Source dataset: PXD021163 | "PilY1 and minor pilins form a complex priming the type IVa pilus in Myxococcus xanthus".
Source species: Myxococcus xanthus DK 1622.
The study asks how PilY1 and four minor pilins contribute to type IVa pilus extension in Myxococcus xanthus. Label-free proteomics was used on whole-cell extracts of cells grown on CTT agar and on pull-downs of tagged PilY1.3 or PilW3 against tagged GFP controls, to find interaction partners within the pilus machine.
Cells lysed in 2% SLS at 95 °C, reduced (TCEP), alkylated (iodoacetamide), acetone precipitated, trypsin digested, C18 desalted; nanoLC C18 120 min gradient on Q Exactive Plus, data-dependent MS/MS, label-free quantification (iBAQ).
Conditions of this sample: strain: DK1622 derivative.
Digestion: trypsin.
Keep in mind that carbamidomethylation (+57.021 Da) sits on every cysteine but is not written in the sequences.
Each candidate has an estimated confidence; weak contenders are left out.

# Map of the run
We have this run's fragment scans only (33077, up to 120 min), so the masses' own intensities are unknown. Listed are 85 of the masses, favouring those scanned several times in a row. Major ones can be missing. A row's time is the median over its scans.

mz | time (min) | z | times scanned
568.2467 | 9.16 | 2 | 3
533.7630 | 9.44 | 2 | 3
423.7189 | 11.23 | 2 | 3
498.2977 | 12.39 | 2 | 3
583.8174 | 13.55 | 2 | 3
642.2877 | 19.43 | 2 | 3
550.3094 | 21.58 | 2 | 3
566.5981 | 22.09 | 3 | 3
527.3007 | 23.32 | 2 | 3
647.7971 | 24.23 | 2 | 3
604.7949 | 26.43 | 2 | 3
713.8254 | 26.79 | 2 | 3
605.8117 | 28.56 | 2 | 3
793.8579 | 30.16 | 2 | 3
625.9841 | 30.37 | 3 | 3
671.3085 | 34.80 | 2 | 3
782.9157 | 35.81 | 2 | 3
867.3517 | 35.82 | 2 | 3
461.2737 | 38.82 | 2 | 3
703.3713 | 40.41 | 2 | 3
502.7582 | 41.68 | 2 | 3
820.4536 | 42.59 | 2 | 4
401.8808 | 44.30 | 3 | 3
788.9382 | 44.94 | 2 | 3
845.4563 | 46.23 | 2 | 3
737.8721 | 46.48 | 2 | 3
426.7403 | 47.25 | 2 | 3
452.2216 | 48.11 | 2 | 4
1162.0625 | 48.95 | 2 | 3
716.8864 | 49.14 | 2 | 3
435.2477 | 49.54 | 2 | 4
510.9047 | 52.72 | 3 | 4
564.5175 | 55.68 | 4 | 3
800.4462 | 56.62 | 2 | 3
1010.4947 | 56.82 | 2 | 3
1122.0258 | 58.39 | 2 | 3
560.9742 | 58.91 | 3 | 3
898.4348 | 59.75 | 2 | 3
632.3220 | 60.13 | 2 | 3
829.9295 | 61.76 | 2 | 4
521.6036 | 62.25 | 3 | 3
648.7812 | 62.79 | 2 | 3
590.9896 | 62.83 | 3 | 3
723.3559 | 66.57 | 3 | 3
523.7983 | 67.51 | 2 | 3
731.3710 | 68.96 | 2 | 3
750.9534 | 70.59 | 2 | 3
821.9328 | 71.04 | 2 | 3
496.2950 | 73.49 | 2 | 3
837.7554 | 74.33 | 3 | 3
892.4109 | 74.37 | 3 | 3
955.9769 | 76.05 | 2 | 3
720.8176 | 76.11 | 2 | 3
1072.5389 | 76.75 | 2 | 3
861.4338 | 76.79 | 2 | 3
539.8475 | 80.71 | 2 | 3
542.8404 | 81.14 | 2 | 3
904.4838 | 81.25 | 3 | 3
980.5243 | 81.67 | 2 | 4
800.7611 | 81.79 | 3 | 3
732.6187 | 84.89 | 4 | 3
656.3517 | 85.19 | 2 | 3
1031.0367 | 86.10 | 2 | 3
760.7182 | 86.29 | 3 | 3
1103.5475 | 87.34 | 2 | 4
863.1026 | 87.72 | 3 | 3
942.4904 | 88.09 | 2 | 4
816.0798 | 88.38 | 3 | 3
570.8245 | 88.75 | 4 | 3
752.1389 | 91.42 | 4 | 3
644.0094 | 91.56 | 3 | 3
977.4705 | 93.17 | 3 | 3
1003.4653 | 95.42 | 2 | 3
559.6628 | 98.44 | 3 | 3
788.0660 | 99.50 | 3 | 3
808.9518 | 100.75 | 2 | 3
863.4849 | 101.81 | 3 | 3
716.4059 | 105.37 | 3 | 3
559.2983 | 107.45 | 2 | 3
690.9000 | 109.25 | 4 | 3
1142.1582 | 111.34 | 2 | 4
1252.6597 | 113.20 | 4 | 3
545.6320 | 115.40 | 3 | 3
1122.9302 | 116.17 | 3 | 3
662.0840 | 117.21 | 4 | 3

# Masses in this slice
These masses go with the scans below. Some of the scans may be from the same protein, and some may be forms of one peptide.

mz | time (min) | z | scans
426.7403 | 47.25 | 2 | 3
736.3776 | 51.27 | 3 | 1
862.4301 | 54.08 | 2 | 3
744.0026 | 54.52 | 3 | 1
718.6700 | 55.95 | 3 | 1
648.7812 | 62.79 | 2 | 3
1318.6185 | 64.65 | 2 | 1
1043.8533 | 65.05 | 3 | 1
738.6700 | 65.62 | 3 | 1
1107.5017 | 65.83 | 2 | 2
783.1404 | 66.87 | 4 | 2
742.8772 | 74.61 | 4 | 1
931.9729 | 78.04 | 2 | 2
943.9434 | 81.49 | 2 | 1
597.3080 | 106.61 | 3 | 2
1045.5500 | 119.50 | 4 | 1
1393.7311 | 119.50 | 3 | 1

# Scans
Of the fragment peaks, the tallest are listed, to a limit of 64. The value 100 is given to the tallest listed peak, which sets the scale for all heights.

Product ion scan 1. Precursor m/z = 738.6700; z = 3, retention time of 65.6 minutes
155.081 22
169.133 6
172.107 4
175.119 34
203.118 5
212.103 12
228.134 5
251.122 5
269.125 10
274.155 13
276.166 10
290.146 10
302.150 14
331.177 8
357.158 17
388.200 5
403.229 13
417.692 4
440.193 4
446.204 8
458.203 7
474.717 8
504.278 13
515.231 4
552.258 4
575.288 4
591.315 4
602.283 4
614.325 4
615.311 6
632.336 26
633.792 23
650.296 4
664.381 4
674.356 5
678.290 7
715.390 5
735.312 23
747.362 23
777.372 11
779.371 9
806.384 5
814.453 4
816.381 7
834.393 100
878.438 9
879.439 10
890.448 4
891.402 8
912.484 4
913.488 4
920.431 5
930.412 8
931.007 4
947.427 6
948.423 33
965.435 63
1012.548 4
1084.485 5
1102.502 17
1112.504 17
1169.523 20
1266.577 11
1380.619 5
Likeliest peptide: CPVTGYGVGGPGFMSDQTLDR, probability 99%
Fragment annotation: y8 (965.435) | y1 (175.119) | b10 (948.423) | y5 (632.336) | b7 (735.312) | y11 2+ (633.792) | y6 (747.362) | internal GP (155.081) | y10 (1169.523) | b12 (1102.502) | y9 (1112.504) | b3 (357.158) | internal PGF (302.150) | y4 (504.278) | y3 (403.229) | internal GGP (212.103) | y11 (1266.577) | y2 (290.146) | internal GGPG (269.125) | b9 (891.402) | b10-H2O (930.412) | b6 (678.290) | b4 (458.203) | y5-NH3 (615.311) | y8-H2O (947.427) | b12-H2O (1084.485) | a10 (920.431) | a6 (650.296) | b4-H2O (440.193) | b5 (515.231) | y5-H2O (614.325)

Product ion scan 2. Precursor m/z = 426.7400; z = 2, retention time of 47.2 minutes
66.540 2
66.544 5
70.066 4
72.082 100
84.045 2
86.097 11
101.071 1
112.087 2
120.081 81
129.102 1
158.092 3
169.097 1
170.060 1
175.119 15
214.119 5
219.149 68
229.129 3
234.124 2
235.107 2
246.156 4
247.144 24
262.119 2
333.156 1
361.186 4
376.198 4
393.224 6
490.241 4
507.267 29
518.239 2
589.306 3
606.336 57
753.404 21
Likeliest peptide: VFVNFAR, probability 99%
Fragment annotation: Imm-V (72.082) | Imm-F (120.081) | a2 (219.149) | y5 (606.336) | y4 (507.267) | b2 (247.144) | y6 (753.404) | y1 (175.119) | y3 (393.224) | internal VN (214.119) | internal FVN (361.186) | y4-NH3 (490.241) | y2 (246.156) | y3-NH3 (376.198) | y1-NH3 (158.092) | internal NF (262.119) | internal NF-CO (234.124) | Imm-R-NH3 (112.087) | internal NFA (333.156)

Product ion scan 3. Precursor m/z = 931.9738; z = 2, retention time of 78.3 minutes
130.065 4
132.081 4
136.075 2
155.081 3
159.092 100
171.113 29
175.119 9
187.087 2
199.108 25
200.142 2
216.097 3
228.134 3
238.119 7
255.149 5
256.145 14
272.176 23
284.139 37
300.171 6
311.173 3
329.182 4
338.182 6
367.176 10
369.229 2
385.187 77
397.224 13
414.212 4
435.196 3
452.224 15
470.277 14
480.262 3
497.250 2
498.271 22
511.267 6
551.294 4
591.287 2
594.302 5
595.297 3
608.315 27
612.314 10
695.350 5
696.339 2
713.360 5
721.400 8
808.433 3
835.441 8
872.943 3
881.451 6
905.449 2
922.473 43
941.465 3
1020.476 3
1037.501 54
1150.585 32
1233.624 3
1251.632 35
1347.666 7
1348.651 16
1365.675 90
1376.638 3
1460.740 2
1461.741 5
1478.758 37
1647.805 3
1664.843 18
Likeliest peptide: TPWINTIDSNIGVNYR, probability 99%
Fragment annotation: Imm-W (159.092) | y12 (1365.675) | b3 (385.187) | y9 (1037.501) | y8 (922.473) | internal PW (284.139) | y13 (1478.758) | y11 (1251.632) | y10 (1150.585) | a2 (171.113) | y5 (608.315) | b2 (199.108) | internal WI-CO (272.176) | b4 (498.271) | y14 (1664.843) | y12-NH3 (1348.651) | y3 (452.224) | internal PW-CO (256.145) | a4 (470.277) | internal PWI (397.224) | b5 (612.314) | b3-H2O (367.176) | y1 (175.119) | y7 (835.441) | y6 (721.400) | y12-H2O (1347.666) | internal WI (300.171) | y2 (338.182) | y15 2+ (881.451) | internal PWIN (511.267) | y13-NH3 (1461.741) | b5-H2O (594.302) | b6-H2O (695.350) | b6 (713.360) | y4 (551.294) | internal WIN (414.212) | internal INT (329.182) | y3-NH3 (435.196) | b4-H2O (480.262) | internal INT-H2O (311.173) | internal NT (216.097) | y9-NH3 (1020.476) | y14-NH3 (1647.805) | y11-H2O (1233.624) | y15-NH3 2+ (872.943) | b8 (941.465) | internal IN (228.134) | b7-H2O (808.433) | y13-H2O (1460.740) | b6-NH3 (696.339) | Imm-Y (136.075) | y8-NH3 (905.449) | y5-NH3 (591.287)

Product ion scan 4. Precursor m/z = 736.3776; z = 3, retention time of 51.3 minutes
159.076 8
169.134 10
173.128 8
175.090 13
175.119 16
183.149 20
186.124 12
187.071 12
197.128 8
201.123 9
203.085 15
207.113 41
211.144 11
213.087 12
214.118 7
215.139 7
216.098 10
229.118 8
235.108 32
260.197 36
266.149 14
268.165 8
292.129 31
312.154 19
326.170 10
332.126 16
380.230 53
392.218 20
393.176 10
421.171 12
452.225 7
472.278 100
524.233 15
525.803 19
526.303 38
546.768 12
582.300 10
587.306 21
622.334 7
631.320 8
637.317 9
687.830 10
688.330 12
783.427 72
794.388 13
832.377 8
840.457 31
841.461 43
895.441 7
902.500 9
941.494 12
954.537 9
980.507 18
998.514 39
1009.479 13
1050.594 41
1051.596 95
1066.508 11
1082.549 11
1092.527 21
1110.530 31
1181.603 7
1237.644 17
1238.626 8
Likeliest peptide: NVNRFYTGGTVGGTPVDPDIK, probability 99%
Fragment annotation: y4 (472.278) | y7 (783.427) | y10 (998.514) | y2 (260.197) | b10 (1110.530) | b10-H2O (1092.527) | y5 (587.306) | y7 2+ (392.218) | internal PVD (312.154) | y10-H2O (980.507) | y13-H2O (1237.644) | internal PVDPD (524.233) | b6 (794.388) | b9 (1009.479) | a2 (186.124) | b10-H2O 2+ (546.768) | y9 (941.494) | internal PDI (326.170) | internal TGG (216.098) | internal PVDPDI (637.317) | b5 (631.320) | y13-NH3 (1238.626) | y12-NH3 (1181.603) | b7 (895.441) | b2 (214.118)
Likely also present: AYGEPLGPVDTPVR [z=2] - y1 (175.119) | b2 (235.108) | b3 (292.129) | b4 (421.171) | b7 (688.330) | y8 (840.457) | y10 (1050.594)

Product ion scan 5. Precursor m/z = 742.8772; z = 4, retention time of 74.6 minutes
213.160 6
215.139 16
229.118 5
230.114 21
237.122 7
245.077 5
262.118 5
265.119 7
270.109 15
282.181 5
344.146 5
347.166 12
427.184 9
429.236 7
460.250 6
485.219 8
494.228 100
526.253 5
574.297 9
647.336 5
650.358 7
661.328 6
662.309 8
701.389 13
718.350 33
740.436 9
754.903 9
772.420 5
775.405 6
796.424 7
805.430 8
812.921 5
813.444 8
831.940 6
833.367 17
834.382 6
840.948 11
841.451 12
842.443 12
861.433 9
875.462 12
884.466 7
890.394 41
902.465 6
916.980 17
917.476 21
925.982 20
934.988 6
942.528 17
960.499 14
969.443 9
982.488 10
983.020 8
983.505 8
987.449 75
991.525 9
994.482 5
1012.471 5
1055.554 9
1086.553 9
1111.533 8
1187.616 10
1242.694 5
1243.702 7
Likeliest peptide: KVLVDANLGWFHQTASTLPGDGSNLGDR, probability 99%
Fragment annotation: y10 2+ (494.228) | y10 (987.449) | y9 (890.394) | y7 (718.350) | internal QT (230.114) | b17-H2O 2+ (925.982) | y8 (833.367) | internal TL (215.139) | internal PGD (270.109) | b16-H2O 2+ (875.462) | b15 2+ isotope (841.451) | y3 (347.166) | b15 2+ (840.948) | b7 (740.436) | b18 2+ (991.525) | y5 (574.297) | y10-H2O (969.443) | b13 2+ (754.903) | b18-NH3 2+ (983.020) | y10-H2O 2+ (485.219) | b14 2+ (805.430) | b16 2+ (884.466) | b11 (1243.702) | b14-H2O 2+ (796.424) | y6 (661.328) | y4 (460.250) | internal VL (213.160) | b15-H2O 2+ (831.940) | b17 2+ (934.988)

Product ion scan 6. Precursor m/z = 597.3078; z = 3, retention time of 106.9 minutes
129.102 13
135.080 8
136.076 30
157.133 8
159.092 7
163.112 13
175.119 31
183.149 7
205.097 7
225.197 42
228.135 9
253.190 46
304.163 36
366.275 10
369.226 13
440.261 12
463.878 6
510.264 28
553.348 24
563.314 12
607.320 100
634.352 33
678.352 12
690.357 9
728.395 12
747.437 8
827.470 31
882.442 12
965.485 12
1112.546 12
Likeliest peptide: DKLWFFAGFAPSFTR, probability 99%
Fragment annotation: y5 (607.320) | y5 2+ (304.163) | y1 (175.119) | y4 (510.264) | b9 (1112.546) | b8 (965.485) | y6 (678.352) | y8 (882.442) | b5 (690.357) | Imm-W (159.092) | internal GF (205.097)

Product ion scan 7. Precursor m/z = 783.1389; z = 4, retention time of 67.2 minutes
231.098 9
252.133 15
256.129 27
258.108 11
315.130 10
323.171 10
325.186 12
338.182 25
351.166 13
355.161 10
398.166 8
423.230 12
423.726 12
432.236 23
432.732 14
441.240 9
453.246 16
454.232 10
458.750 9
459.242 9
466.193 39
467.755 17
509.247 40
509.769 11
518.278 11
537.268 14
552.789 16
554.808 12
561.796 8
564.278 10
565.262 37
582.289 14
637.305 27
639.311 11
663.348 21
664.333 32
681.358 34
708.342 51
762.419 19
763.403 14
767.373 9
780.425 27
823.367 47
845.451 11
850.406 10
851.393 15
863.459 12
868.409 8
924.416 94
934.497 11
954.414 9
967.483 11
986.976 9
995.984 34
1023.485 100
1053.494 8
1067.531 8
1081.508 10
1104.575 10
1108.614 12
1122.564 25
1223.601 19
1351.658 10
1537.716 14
Likeliest peptide: QPAADVVVTATSPNLQGEQTVVTDAQGNYR, probability 90%
Fragment annotation: y9 (1023.485) | y8 (924.416) | y6 (708.342) | y7 (823.367) | y4 (509.247) | b5-NH3 (466.193) | b6-NH3 (565.262) | b7 (681.358) | b7-NH3 (664.333) | b8 (780.425) | y5 (637.305) | y10 (1122.564) | y2 (338.182) | b7-H2O (663.348) | y11 (1223.601) | b8-H2O (762.419) | internal PNLQ (453.246) | b8-NH3 (763.403) | b6 (582.289) | y14 (1537.716) | b4-NH3 (351.166) | b9-H2O (863.459) | internal PNL (325.186) | internal EQ (258.108) | b10-H2O (934.497) | internal PNLQGE (639.311) | internal PAADV (454.232) | internal QGE (315.130) | internal PAAD (355.161) | b6-H2O (564.278) | y18-NH3 2+ (986.976)

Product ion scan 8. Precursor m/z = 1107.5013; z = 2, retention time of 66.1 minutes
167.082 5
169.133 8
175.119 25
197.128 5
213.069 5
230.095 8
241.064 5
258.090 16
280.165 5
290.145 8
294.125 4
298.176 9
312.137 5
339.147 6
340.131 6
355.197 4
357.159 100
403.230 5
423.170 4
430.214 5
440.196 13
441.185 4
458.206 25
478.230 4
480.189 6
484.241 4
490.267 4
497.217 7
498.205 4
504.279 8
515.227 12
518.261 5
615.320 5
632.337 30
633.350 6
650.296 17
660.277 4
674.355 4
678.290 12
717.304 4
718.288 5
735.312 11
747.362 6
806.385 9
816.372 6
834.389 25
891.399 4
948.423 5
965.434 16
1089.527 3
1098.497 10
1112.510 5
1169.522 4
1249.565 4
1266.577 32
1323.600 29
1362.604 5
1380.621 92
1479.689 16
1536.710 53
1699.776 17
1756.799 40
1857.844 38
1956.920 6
Same neutral mass as scan 1, in a different charge state and at about the same time. Shared peaks include scan 1's y3, y4, y5, y6, y8, y9, y10 and y11.
Likeliest peptide: CPVTGYGVGGPGFMSDQTLDR, probability 99%
Fragment annotation: b3 (357.159) | y15 (1536.710) | y17 (1756.799) | y18 (1857.844) | y11 (1266.577) | y5 (632.337) | y12 (1323.600) | y1 (175.119) | b4 (458.206) | y16 (1699.776) | a6 (650.296) | y8 (965.434) | y14 (1479.689) | b2 (258.090) | b4-H2O (440.196) | b5 (515.227) | b6 (678.290) | b7 (735.312) | precursor-H2O 2+ (1098.497) | internal PVT (298.176) | y2 (290.145) | y4 (504.279) | a2 (230.095) | internal PV-CO (169.133) | b5-H2O (497.217) | b8-H2O (816.372) | y6 (747.362) | y19 (1956.920) | b3-H2O (339.147) | internal PVT-H2O (280.165) | internal PVTGY (518.261) | internal PV (197.128) | y9 (1112.510) | b10 (948.423) | y3 (403.230) | a4 (430.214) | b14-H2O (1362.604) | b7-H2O (717.304) | b6-H2O (660.277) | internal GFMS (423.170) | internal PVTG (355.197) | b9 (891.399) | y10 (1169.522) | b13 (1249.565)

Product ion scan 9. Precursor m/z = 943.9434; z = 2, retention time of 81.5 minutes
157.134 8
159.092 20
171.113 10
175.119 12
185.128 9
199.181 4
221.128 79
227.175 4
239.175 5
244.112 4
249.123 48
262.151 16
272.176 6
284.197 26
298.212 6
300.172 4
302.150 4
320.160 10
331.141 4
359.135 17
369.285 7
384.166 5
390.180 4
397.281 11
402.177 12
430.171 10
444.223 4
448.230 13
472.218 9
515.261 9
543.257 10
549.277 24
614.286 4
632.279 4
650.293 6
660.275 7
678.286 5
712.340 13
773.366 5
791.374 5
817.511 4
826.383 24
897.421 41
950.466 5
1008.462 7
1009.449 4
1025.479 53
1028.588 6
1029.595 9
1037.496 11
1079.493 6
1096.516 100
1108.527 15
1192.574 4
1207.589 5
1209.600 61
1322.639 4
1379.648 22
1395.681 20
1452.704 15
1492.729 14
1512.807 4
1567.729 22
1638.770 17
Likeliest peptide: TFADGWLAQANYTWSR, probability 99%
Fragment annotation: y9 (1096.516) | a2 (221.128) | y10 (1209.600) | y8 (1025.479) | b2 (249.123) | y7 (897.421) | y6 (826.383) | y4 (549.277) | y13 (1567.729) | Imm-W (159.092) | y11 (1395.681) | y14 (1638.770) | internal DGW (359.135) | y2 (262.151) | y12 (1452.704) | y3 (448.230) | y5 (712.340) | y1 (175.119) | b3 (320.160) | internal ADGW (430.171) | internal DGWL (472.218) | internal LA (185.128) | internal LA-CO (157.134) | b6-H2O (660.275) | y8-NH3 (1008.462) | y9-NH3 (1079.493) | a6 (650.293) | internal WL-CO (272.176) | b7-H2O (773.366) | b6 (678.286) | b7 (791.374) | y10-NH3 (1192.574) | b3-H2O (302.150) | internal WL (300.172)

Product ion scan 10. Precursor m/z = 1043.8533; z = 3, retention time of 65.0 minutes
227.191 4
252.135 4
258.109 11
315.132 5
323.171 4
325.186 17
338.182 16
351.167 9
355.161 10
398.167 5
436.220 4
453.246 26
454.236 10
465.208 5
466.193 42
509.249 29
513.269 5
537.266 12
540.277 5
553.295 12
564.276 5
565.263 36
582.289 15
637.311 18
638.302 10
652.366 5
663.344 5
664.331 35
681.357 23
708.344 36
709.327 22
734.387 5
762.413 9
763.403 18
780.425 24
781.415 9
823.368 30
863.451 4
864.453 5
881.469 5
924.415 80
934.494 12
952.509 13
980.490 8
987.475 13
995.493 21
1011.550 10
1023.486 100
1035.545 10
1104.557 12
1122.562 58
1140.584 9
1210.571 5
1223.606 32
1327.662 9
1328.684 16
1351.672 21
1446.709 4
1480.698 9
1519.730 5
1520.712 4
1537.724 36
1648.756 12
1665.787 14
The same neutral mass as scan 7, at another charge, but 2 min earlier. The peaks in common include scan 7's y5, y6, y7, y8, y9, y10, y11 and y14.
Likeliest peptide: QPAADVVVTATSPNLQGEQTVVTDAQGNYR, probability 99%
Fragment annotation: y9 (1023.486) | y8 (924.415) | y10 (1122.562) | b5-NH3 (466.193) | y14 (1537.724) | y6 (708.344) | b6-NH3 (565.263) | b7-NH3 (664.331) | y11 (1223.606) | y7 (823.368) | y4 (509.249) | internal PNLQ (453.246) | b8 (780.425) | b7 (681.357) | b14 (1351.672) | y18 2+ (995.493) | b8-NH3 (763.403) | y5 (637.311) | internal PNL (325.186) | y2 (338.182) | b6 (582.289) | y15 (1665.787) | b10 (952.509) | y10-H2O (1104.557) | internal PAADVV (553.295) | b10-H2O (934.494) | y15-NH3 (1648.756) | internal EQ (258.109) | internal PAAD (355.161) | b11-H2O (1035.545) | b4-NH3 (351.167) | y13 (1480.698) | b8-H2O (762.413) | b12 (1140.584) | b6-H2O (564.276) | internal QGE (315.132) | b7-H2O (663.344) | b5-H2O (465.208) | y14-H2O (1519.730) | b9 (881.469) | b9-NH3 (864.453) | y14-NH3 (1520.712) | b9-H2O (863.451)

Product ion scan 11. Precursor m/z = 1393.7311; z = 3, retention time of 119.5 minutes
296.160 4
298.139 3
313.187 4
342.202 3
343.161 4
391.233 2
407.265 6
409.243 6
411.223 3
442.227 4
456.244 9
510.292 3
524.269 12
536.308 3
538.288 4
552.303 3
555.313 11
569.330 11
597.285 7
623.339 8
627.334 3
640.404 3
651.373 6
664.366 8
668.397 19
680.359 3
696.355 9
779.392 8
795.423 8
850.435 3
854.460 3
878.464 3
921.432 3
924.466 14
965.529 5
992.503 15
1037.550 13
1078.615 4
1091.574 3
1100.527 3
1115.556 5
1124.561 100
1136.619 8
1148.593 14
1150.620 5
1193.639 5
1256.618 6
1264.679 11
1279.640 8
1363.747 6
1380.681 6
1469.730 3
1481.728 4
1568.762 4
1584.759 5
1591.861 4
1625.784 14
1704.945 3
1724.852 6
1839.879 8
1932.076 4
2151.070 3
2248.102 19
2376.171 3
Likeliest peptide: VNVELLPEALGEVVEIVGAPPTIDVGSTTMGVNVDQEFIK, probability 99%
Fragment annotation: y21 2+ (1124.561) | y21 (2248.102) | b6 (668.397) | y8 (992.503) | y10 (1148.593) | y15 (1625.784) | internal PPTID (524.269) | b12 (1264.679) | b5 (555.313) | internal NVEL (456.244) | y6 (779.392) | y5 (664.366) | internal PPTIDV (623.339) | y17 (1839.879) | y11 (1279.640) | internal PEALGE (597.285) | b13 (1363.747) | internal PPTI (409.243) | y16 (1724.852) | y12 (1380.681) | b6-NH3 (651.373) | y3 (407.265) | y21-H2O 2+ (1115.556) | b9 (965.529) | b3-NH3 (296.160) | b10 (1078.615) | b15 (1591.861) | b4 (442.227) | internal NVE (343.161) | b3 (313.187) | y14 (1568.762) | y13 (1481.728) | b5-NH3 (538.288) | b19 (1932.076) | y7 (878.464) | internal VEL (342.202) | y23 (2376.171) | y4 (536.308) | internal LPEA (411.223) | y20 (2151.070) | y9 (1091.574) | a6 (640.404) | internal PEA (298.139) | b16 (1704.945)

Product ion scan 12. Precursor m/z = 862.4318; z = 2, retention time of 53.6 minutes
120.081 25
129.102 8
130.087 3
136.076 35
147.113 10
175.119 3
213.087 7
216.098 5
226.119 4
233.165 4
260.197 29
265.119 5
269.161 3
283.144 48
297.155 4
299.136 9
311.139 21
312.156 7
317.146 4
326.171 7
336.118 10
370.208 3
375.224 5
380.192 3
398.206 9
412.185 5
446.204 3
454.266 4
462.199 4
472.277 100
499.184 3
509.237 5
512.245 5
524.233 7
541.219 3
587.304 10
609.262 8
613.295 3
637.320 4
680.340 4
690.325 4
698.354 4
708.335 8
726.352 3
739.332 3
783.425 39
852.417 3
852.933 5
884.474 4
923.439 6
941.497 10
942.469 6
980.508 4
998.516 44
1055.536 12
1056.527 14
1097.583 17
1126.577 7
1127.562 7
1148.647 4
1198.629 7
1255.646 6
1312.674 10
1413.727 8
Compared with scan 4, this peptide measures about 483.26 Da lighter. Recurring here: scan 4's y2, y4, y5, y7, y9 and y10. Shifted by that mass: scan 4's b7 to 412.185 (b3 here).
Likeliest peptide: FYTGGTVGGTPVDPDIK, probability 99%
Fragment annotation: y4 (472.277) | a2 (283.144) | y10 (998.516) | y7 (783.425) | Imm-Y (136.076) | y2 (260.197) | Imm-F (120.081) | b2 (311.139) | y11 (1097.583) | y9 (941.497) | y1 (147.113) | y5 (587.304) | y14 (1312.674) | b6-H2O (609.262) | y1-H2O (129.102) | y15 (1413.727) | b7-H2O (708.335) | internal DP (213.087) | internal PDI (326.171) | y12 (1198.629) | internal PVDPD (524.233) | internal PVD (312.156) | y13 (1255.646) | y3 (375.224) | internal TGG (216.098) | b3 (412.185) | internal YT (265.119) | internal TGGT (317.146) | y8 (884.474) | internal PVDPDI (637.320) | y10-H2O (980.508) | y15-H2O 2+ (698.354) | y4-H2O (454.266) | y1-NH3 (130.087) | b7 (726.352)

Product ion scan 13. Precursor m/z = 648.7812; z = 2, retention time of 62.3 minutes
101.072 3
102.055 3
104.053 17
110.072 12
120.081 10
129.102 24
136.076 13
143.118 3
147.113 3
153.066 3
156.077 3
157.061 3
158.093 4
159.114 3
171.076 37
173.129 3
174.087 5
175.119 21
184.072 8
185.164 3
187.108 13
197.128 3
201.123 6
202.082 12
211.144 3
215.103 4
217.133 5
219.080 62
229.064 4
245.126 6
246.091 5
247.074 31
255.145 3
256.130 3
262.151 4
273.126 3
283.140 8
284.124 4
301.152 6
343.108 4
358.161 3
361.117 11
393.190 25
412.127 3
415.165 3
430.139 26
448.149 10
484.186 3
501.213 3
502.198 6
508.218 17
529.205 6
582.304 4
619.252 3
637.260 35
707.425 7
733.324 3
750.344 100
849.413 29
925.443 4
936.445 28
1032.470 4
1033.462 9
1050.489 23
Likeliest peptide: DMNSVIEDMSR, probability 99%
Fragment annotation: y6 (750.344) | a2 (219.080) | y5 (637.260) | b2 (247.074) | y7 (849.413) | y8 (936.445) | b4-H2O (430.139) | y3 (393.190) | y9 (1050.489) | y1 (175.119) | Imm-M (104.053) | y4 (508.218) | internal SV (187.108) | internal NS (202.082) | b3 (361.117) | b4 (448.149) | y9-NH3 (1033.462) | internal NS-H2O (184.072) | internal NSV-H2O (283.140) | internal NSV (301.152) | b5-H2O (529.205) | y2-NH3 (245.126) | internal MN (246.091) | internal NS-CO (174.087) | y2 (262.151) | y1-NH3 (158.093) | b2-H2O (229.064) | y9-H2O (1032.470) | b3-H2O (343.108) | Imm-E (102.055) | y5-H2O (619.252) | internal IED (358.161) | internal SV-CO (159.114) | y6-NH3 (733.324)

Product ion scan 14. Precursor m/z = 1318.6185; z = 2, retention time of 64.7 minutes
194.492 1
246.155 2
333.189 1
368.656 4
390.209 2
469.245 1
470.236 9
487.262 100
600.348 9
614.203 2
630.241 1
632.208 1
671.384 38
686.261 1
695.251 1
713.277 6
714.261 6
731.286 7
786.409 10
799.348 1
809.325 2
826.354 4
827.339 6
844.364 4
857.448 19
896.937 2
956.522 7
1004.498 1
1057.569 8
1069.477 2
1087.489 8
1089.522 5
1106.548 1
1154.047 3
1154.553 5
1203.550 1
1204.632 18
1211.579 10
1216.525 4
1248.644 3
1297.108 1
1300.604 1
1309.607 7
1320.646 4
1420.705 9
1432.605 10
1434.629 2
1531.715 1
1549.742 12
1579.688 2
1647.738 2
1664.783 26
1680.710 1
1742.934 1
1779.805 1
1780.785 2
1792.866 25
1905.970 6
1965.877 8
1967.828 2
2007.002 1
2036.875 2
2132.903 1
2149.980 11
Likeliest peptide: VDDEGNTIKDETDFTVADAIPGSAR, probability 99%
Fragment annotation: y5 (487.262) | y7 (671.384) | y16 (1664.783) | y17 (1792.866) | y9 (857.448) | y12 (1204.632) | y15 (1549.742) | b20 (2149.980) | y23 2+ (1211.579) | y8 (786.409) | b13 (1432.605) | y14 (1420.705) | y6 (600.348) | y5-NH3 (470.236) | b10 (1087.489) | b18 (1965.877) | y11 (1057.569) | y10 (956.522) | precursor-H2O 2+ (1309.607) | b7 (731.286) | b7-H2O (713.277) | b7-NH3 (714.261) | y18 (1905.970) | b8-NH3 (827.339) | y22 2+ isotope (1154.553) | y21 2+ (1089.522) | b8 (844.364) | b11 (1216.525) | b8-H2O (826.354) | y22 2+ (1154.047) | y2 (246.155) | b19 (2036.875) | y17 2+ (896.937) | y4 (390.209) | b14 (1579.688) | b10-H2O (1069.477) | y16-NH3 (1647.738) | b15 (1680.710) | y19 (2007.002) | y15-H2O (1531.715) | b16 (1779.805) | y3 (333.189) | b6 (630.241) | y5-H2O (469.245)

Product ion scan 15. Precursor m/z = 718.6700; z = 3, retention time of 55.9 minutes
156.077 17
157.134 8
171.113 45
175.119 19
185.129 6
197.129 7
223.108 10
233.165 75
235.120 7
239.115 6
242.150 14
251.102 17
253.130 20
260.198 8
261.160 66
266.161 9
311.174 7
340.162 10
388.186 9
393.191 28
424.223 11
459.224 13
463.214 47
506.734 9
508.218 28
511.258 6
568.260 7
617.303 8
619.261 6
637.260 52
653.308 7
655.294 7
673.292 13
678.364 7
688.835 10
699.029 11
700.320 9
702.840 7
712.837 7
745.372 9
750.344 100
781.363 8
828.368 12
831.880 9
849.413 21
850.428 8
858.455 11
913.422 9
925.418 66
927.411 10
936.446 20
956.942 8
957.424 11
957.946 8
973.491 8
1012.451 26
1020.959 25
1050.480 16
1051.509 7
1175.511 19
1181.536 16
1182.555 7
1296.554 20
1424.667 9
Against scan 13, this peptide measures about 857.44 Da heavier. The peaks in common include scan 13's y1, y3, y4, y5, y6, y7, y8 and y9.
Likeliest peptide: LGASYTHKDMNSVIEDMSR, probability 99%
Fragment annotation: y6 (750.344) | y5 (637.260) | b2 (171.113) | y4 (508.218) | y3 (393.191) | y18-NH3 2+ (1012.451) | y18 2+ (1020.959) | y7 (849.413) | y11 (1296.554) | y8 (936.446) | y1 (175.119) | internal SY (251.102) | y10 (1181.536) | y9 (1050.480) | b3 (242.150) | b8 (858.455) | internal SY-CO (223.108) | y15 2+ (913.422) | y14 2+ (831.880) | y12 (1424.667) | internal HK (266.161) | y13 2+ (781.363) | y16 2+ (956.942) | b9 (973.491) | b4-H2O (311.174) | y12 2+ (712.837) | b13 2+ (702.840) | b12 2+ (653.308) | internal TH (239.115) | y5-H2O (619.261)

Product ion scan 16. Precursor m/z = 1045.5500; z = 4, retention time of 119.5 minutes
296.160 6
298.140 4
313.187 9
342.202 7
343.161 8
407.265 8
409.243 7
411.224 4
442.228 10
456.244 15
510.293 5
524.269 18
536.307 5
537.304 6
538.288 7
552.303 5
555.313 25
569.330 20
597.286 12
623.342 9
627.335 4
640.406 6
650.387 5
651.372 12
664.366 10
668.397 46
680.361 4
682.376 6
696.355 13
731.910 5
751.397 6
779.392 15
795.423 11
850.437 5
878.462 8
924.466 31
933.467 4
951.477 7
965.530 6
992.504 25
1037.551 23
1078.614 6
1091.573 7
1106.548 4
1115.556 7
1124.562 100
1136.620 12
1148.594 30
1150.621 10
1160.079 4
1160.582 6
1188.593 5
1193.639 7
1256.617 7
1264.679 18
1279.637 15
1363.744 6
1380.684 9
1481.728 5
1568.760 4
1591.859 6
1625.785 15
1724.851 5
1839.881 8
Same neutral mass as scan 11, at another charge and at about the same time. Recurring here: scan 11's y11, y12, y13, y14, y15, y16, y17 and y21 2+.
Likeliest peptide: VNVELLPEALGEVVEIVGAPPTIDVGSTTMGVNVDQEFIK, probability 99%
Fragment annotation: y21 2+ (1124.562) | b6 (668.397) | y10 (1148.594) | y8 (992.504) | b5 (555.313) | internal PPTID (524.269) | b12 (1264.679) | internal NVEL (456.244) | y6 (779.392) | y15 (1625.785) | y11 (1279.637) | b6-NH3 (651.372) | internal PEALGE (597.286) | y5 (664.366) | b4 (442.228) | b3 (313.187) | internal PPTIDV (623.342) | y12 (1380.684) | y17 (1839.881) | y3 (407.265) | y7 (878.462) | internal NVE (343.161) | y9 (1091.573) | b5-NH3 (538.288) | internal VEL (342.202) | internal PPTI (409.243) | y21-H2O 2+ (1115.556) | y22 2+ isotope (1160.582) | b10 (1078.614) | b13 (1363.744) | b5-H2O (537.304) | a6 (640.406) | b15 (1591.859) | b9 (965.530) | b3-NH3 (296.160) | y16 (1724.851) | b6-H2O (650.387) | y4 (536.307) | y23 2+ (1188.593) | y13 (1481.728) | internal LPEA (411.224) | y14 (1568.760) | internal PEA (298.140) | y22 2+ (1160.079)

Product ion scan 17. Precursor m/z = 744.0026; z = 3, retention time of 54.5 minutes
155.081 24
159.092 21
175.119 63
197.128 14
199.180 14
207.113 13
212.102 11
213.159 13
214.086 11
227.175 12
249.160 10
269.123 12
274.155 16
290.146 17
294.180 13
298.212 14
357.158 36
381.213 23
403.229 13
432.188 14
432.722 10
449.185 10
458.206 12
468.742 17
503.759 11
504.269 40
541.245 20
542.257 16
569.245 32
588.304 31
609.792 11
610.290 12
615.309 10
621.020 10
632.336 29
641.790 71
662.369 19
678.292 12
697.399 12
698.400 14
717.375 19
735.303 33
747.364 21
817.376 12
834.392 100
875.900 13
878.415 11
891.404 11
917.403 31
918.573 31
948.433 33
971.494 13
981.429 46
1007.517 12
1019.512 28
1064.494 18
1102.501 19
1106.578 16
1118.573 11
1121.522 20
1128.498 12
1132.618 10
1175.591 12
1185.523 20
Relative to scan 1, the neutral mass is about 16.00 Da heavier. The peaks in common include scan 1's b9, b10, b12, y1, y2, y3, y5 and y6. Moved by the same mass, divided by the ion's charge: scan 1's y8 to 981.429, y9 to 1128.498, y10 to 1185.523, y11 2+ to 641.790.
Likeliest peptide: CPVTGYGVGGPGFM[Oxidation]SDQTLDR, probability 99%
Fragment annotation: y11 2+ (641.790) | y1 (175.119) | y8 (981.429) | b3 (357.158) | b10 (948.433) | y5 (632.336) | internal GP (155.081) | y6 (747.364) | y10 (1185.523) | y10-CH4SO (1121.522) | b12 (1102.501) | y9-CH4SO (1064.494) | y2 (290.146) | internal PV (197.128) | y3 (403.229) | y7-NH3 (817.376) | y11-CH4SO 2+ isotope (610.290) | internal GGPG (269.123) | b4 (458.206) | b6 (678.292) | y9 (1128.498) | y11-CH4SO 2+ (609.792) | b9 (891.404) | internal GGP (212.102) | internal PGFM[Oxidation] (449.185) | y5-NH3 (615.309)

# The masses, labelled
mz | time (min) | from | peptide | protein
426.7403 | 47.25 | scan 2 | VFVNFAR | oar
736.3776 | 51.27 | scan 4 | NVNRFYTGGTVGGTPVDPDIK | oar
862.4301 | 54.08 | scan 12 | FYTGGTVGGTPVDPDIK | oar
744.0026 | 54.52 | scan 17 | CPVTGYGVGGPGFM[Oxidation]SDQTLDR | a variant or close relative of oar
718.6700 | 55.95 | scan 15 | LGASYTHKDMNSVIEDMSR | oar
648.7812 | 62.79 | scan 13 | DMNSVIEDMSR | oar
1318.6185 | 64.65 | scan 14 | VDDEGNTIKDETDFTVADAIPGSAR | oar
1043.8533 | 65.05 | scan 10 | QPAADVVVTATSPNLQGEQTVVTDAQGNYR | oar
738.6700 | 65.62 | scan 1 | CPVTGYGVGGPGFMSDQTLDR | a variant or close relative of oar
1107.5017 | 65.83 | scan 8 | CPVTGYGVGGPGFMSDQTLDR | a variant or close relative of oar
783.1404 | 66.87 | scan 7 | QPAADVVVTATSPNLQGEQTVVTDAQGNYR | oar
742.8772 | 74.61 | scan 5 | KVLVDANLGWFHQTASTLPGDGSNLGDR | oar
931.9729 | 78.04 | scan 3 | TPWINTIDSNIGVNYR | oar
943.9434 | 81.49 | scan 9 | TFADGWLAQANYTWSR | oar
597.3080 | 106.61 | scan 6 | DKLWFFAGFAPSFTR | oar
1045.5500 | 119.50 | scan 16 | VNVELLPEALGEVVEIVGAPPTIDVGSTTMGVNVDQEFIK | oar
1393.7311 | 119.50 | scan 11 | VNVELLPEALGEVVEIVGAPPTIDVGSTTMGVNVDQEFIK | oar

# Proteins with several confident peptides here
- Scans 1, 2, 3, 4, 5, 6, 7, 8, 9, 10, 11, 12, 13, 14, 15, 16 and 17: 13 peptides of TonB-dependent transporter Oar (oar, P38370) or of its close relatives.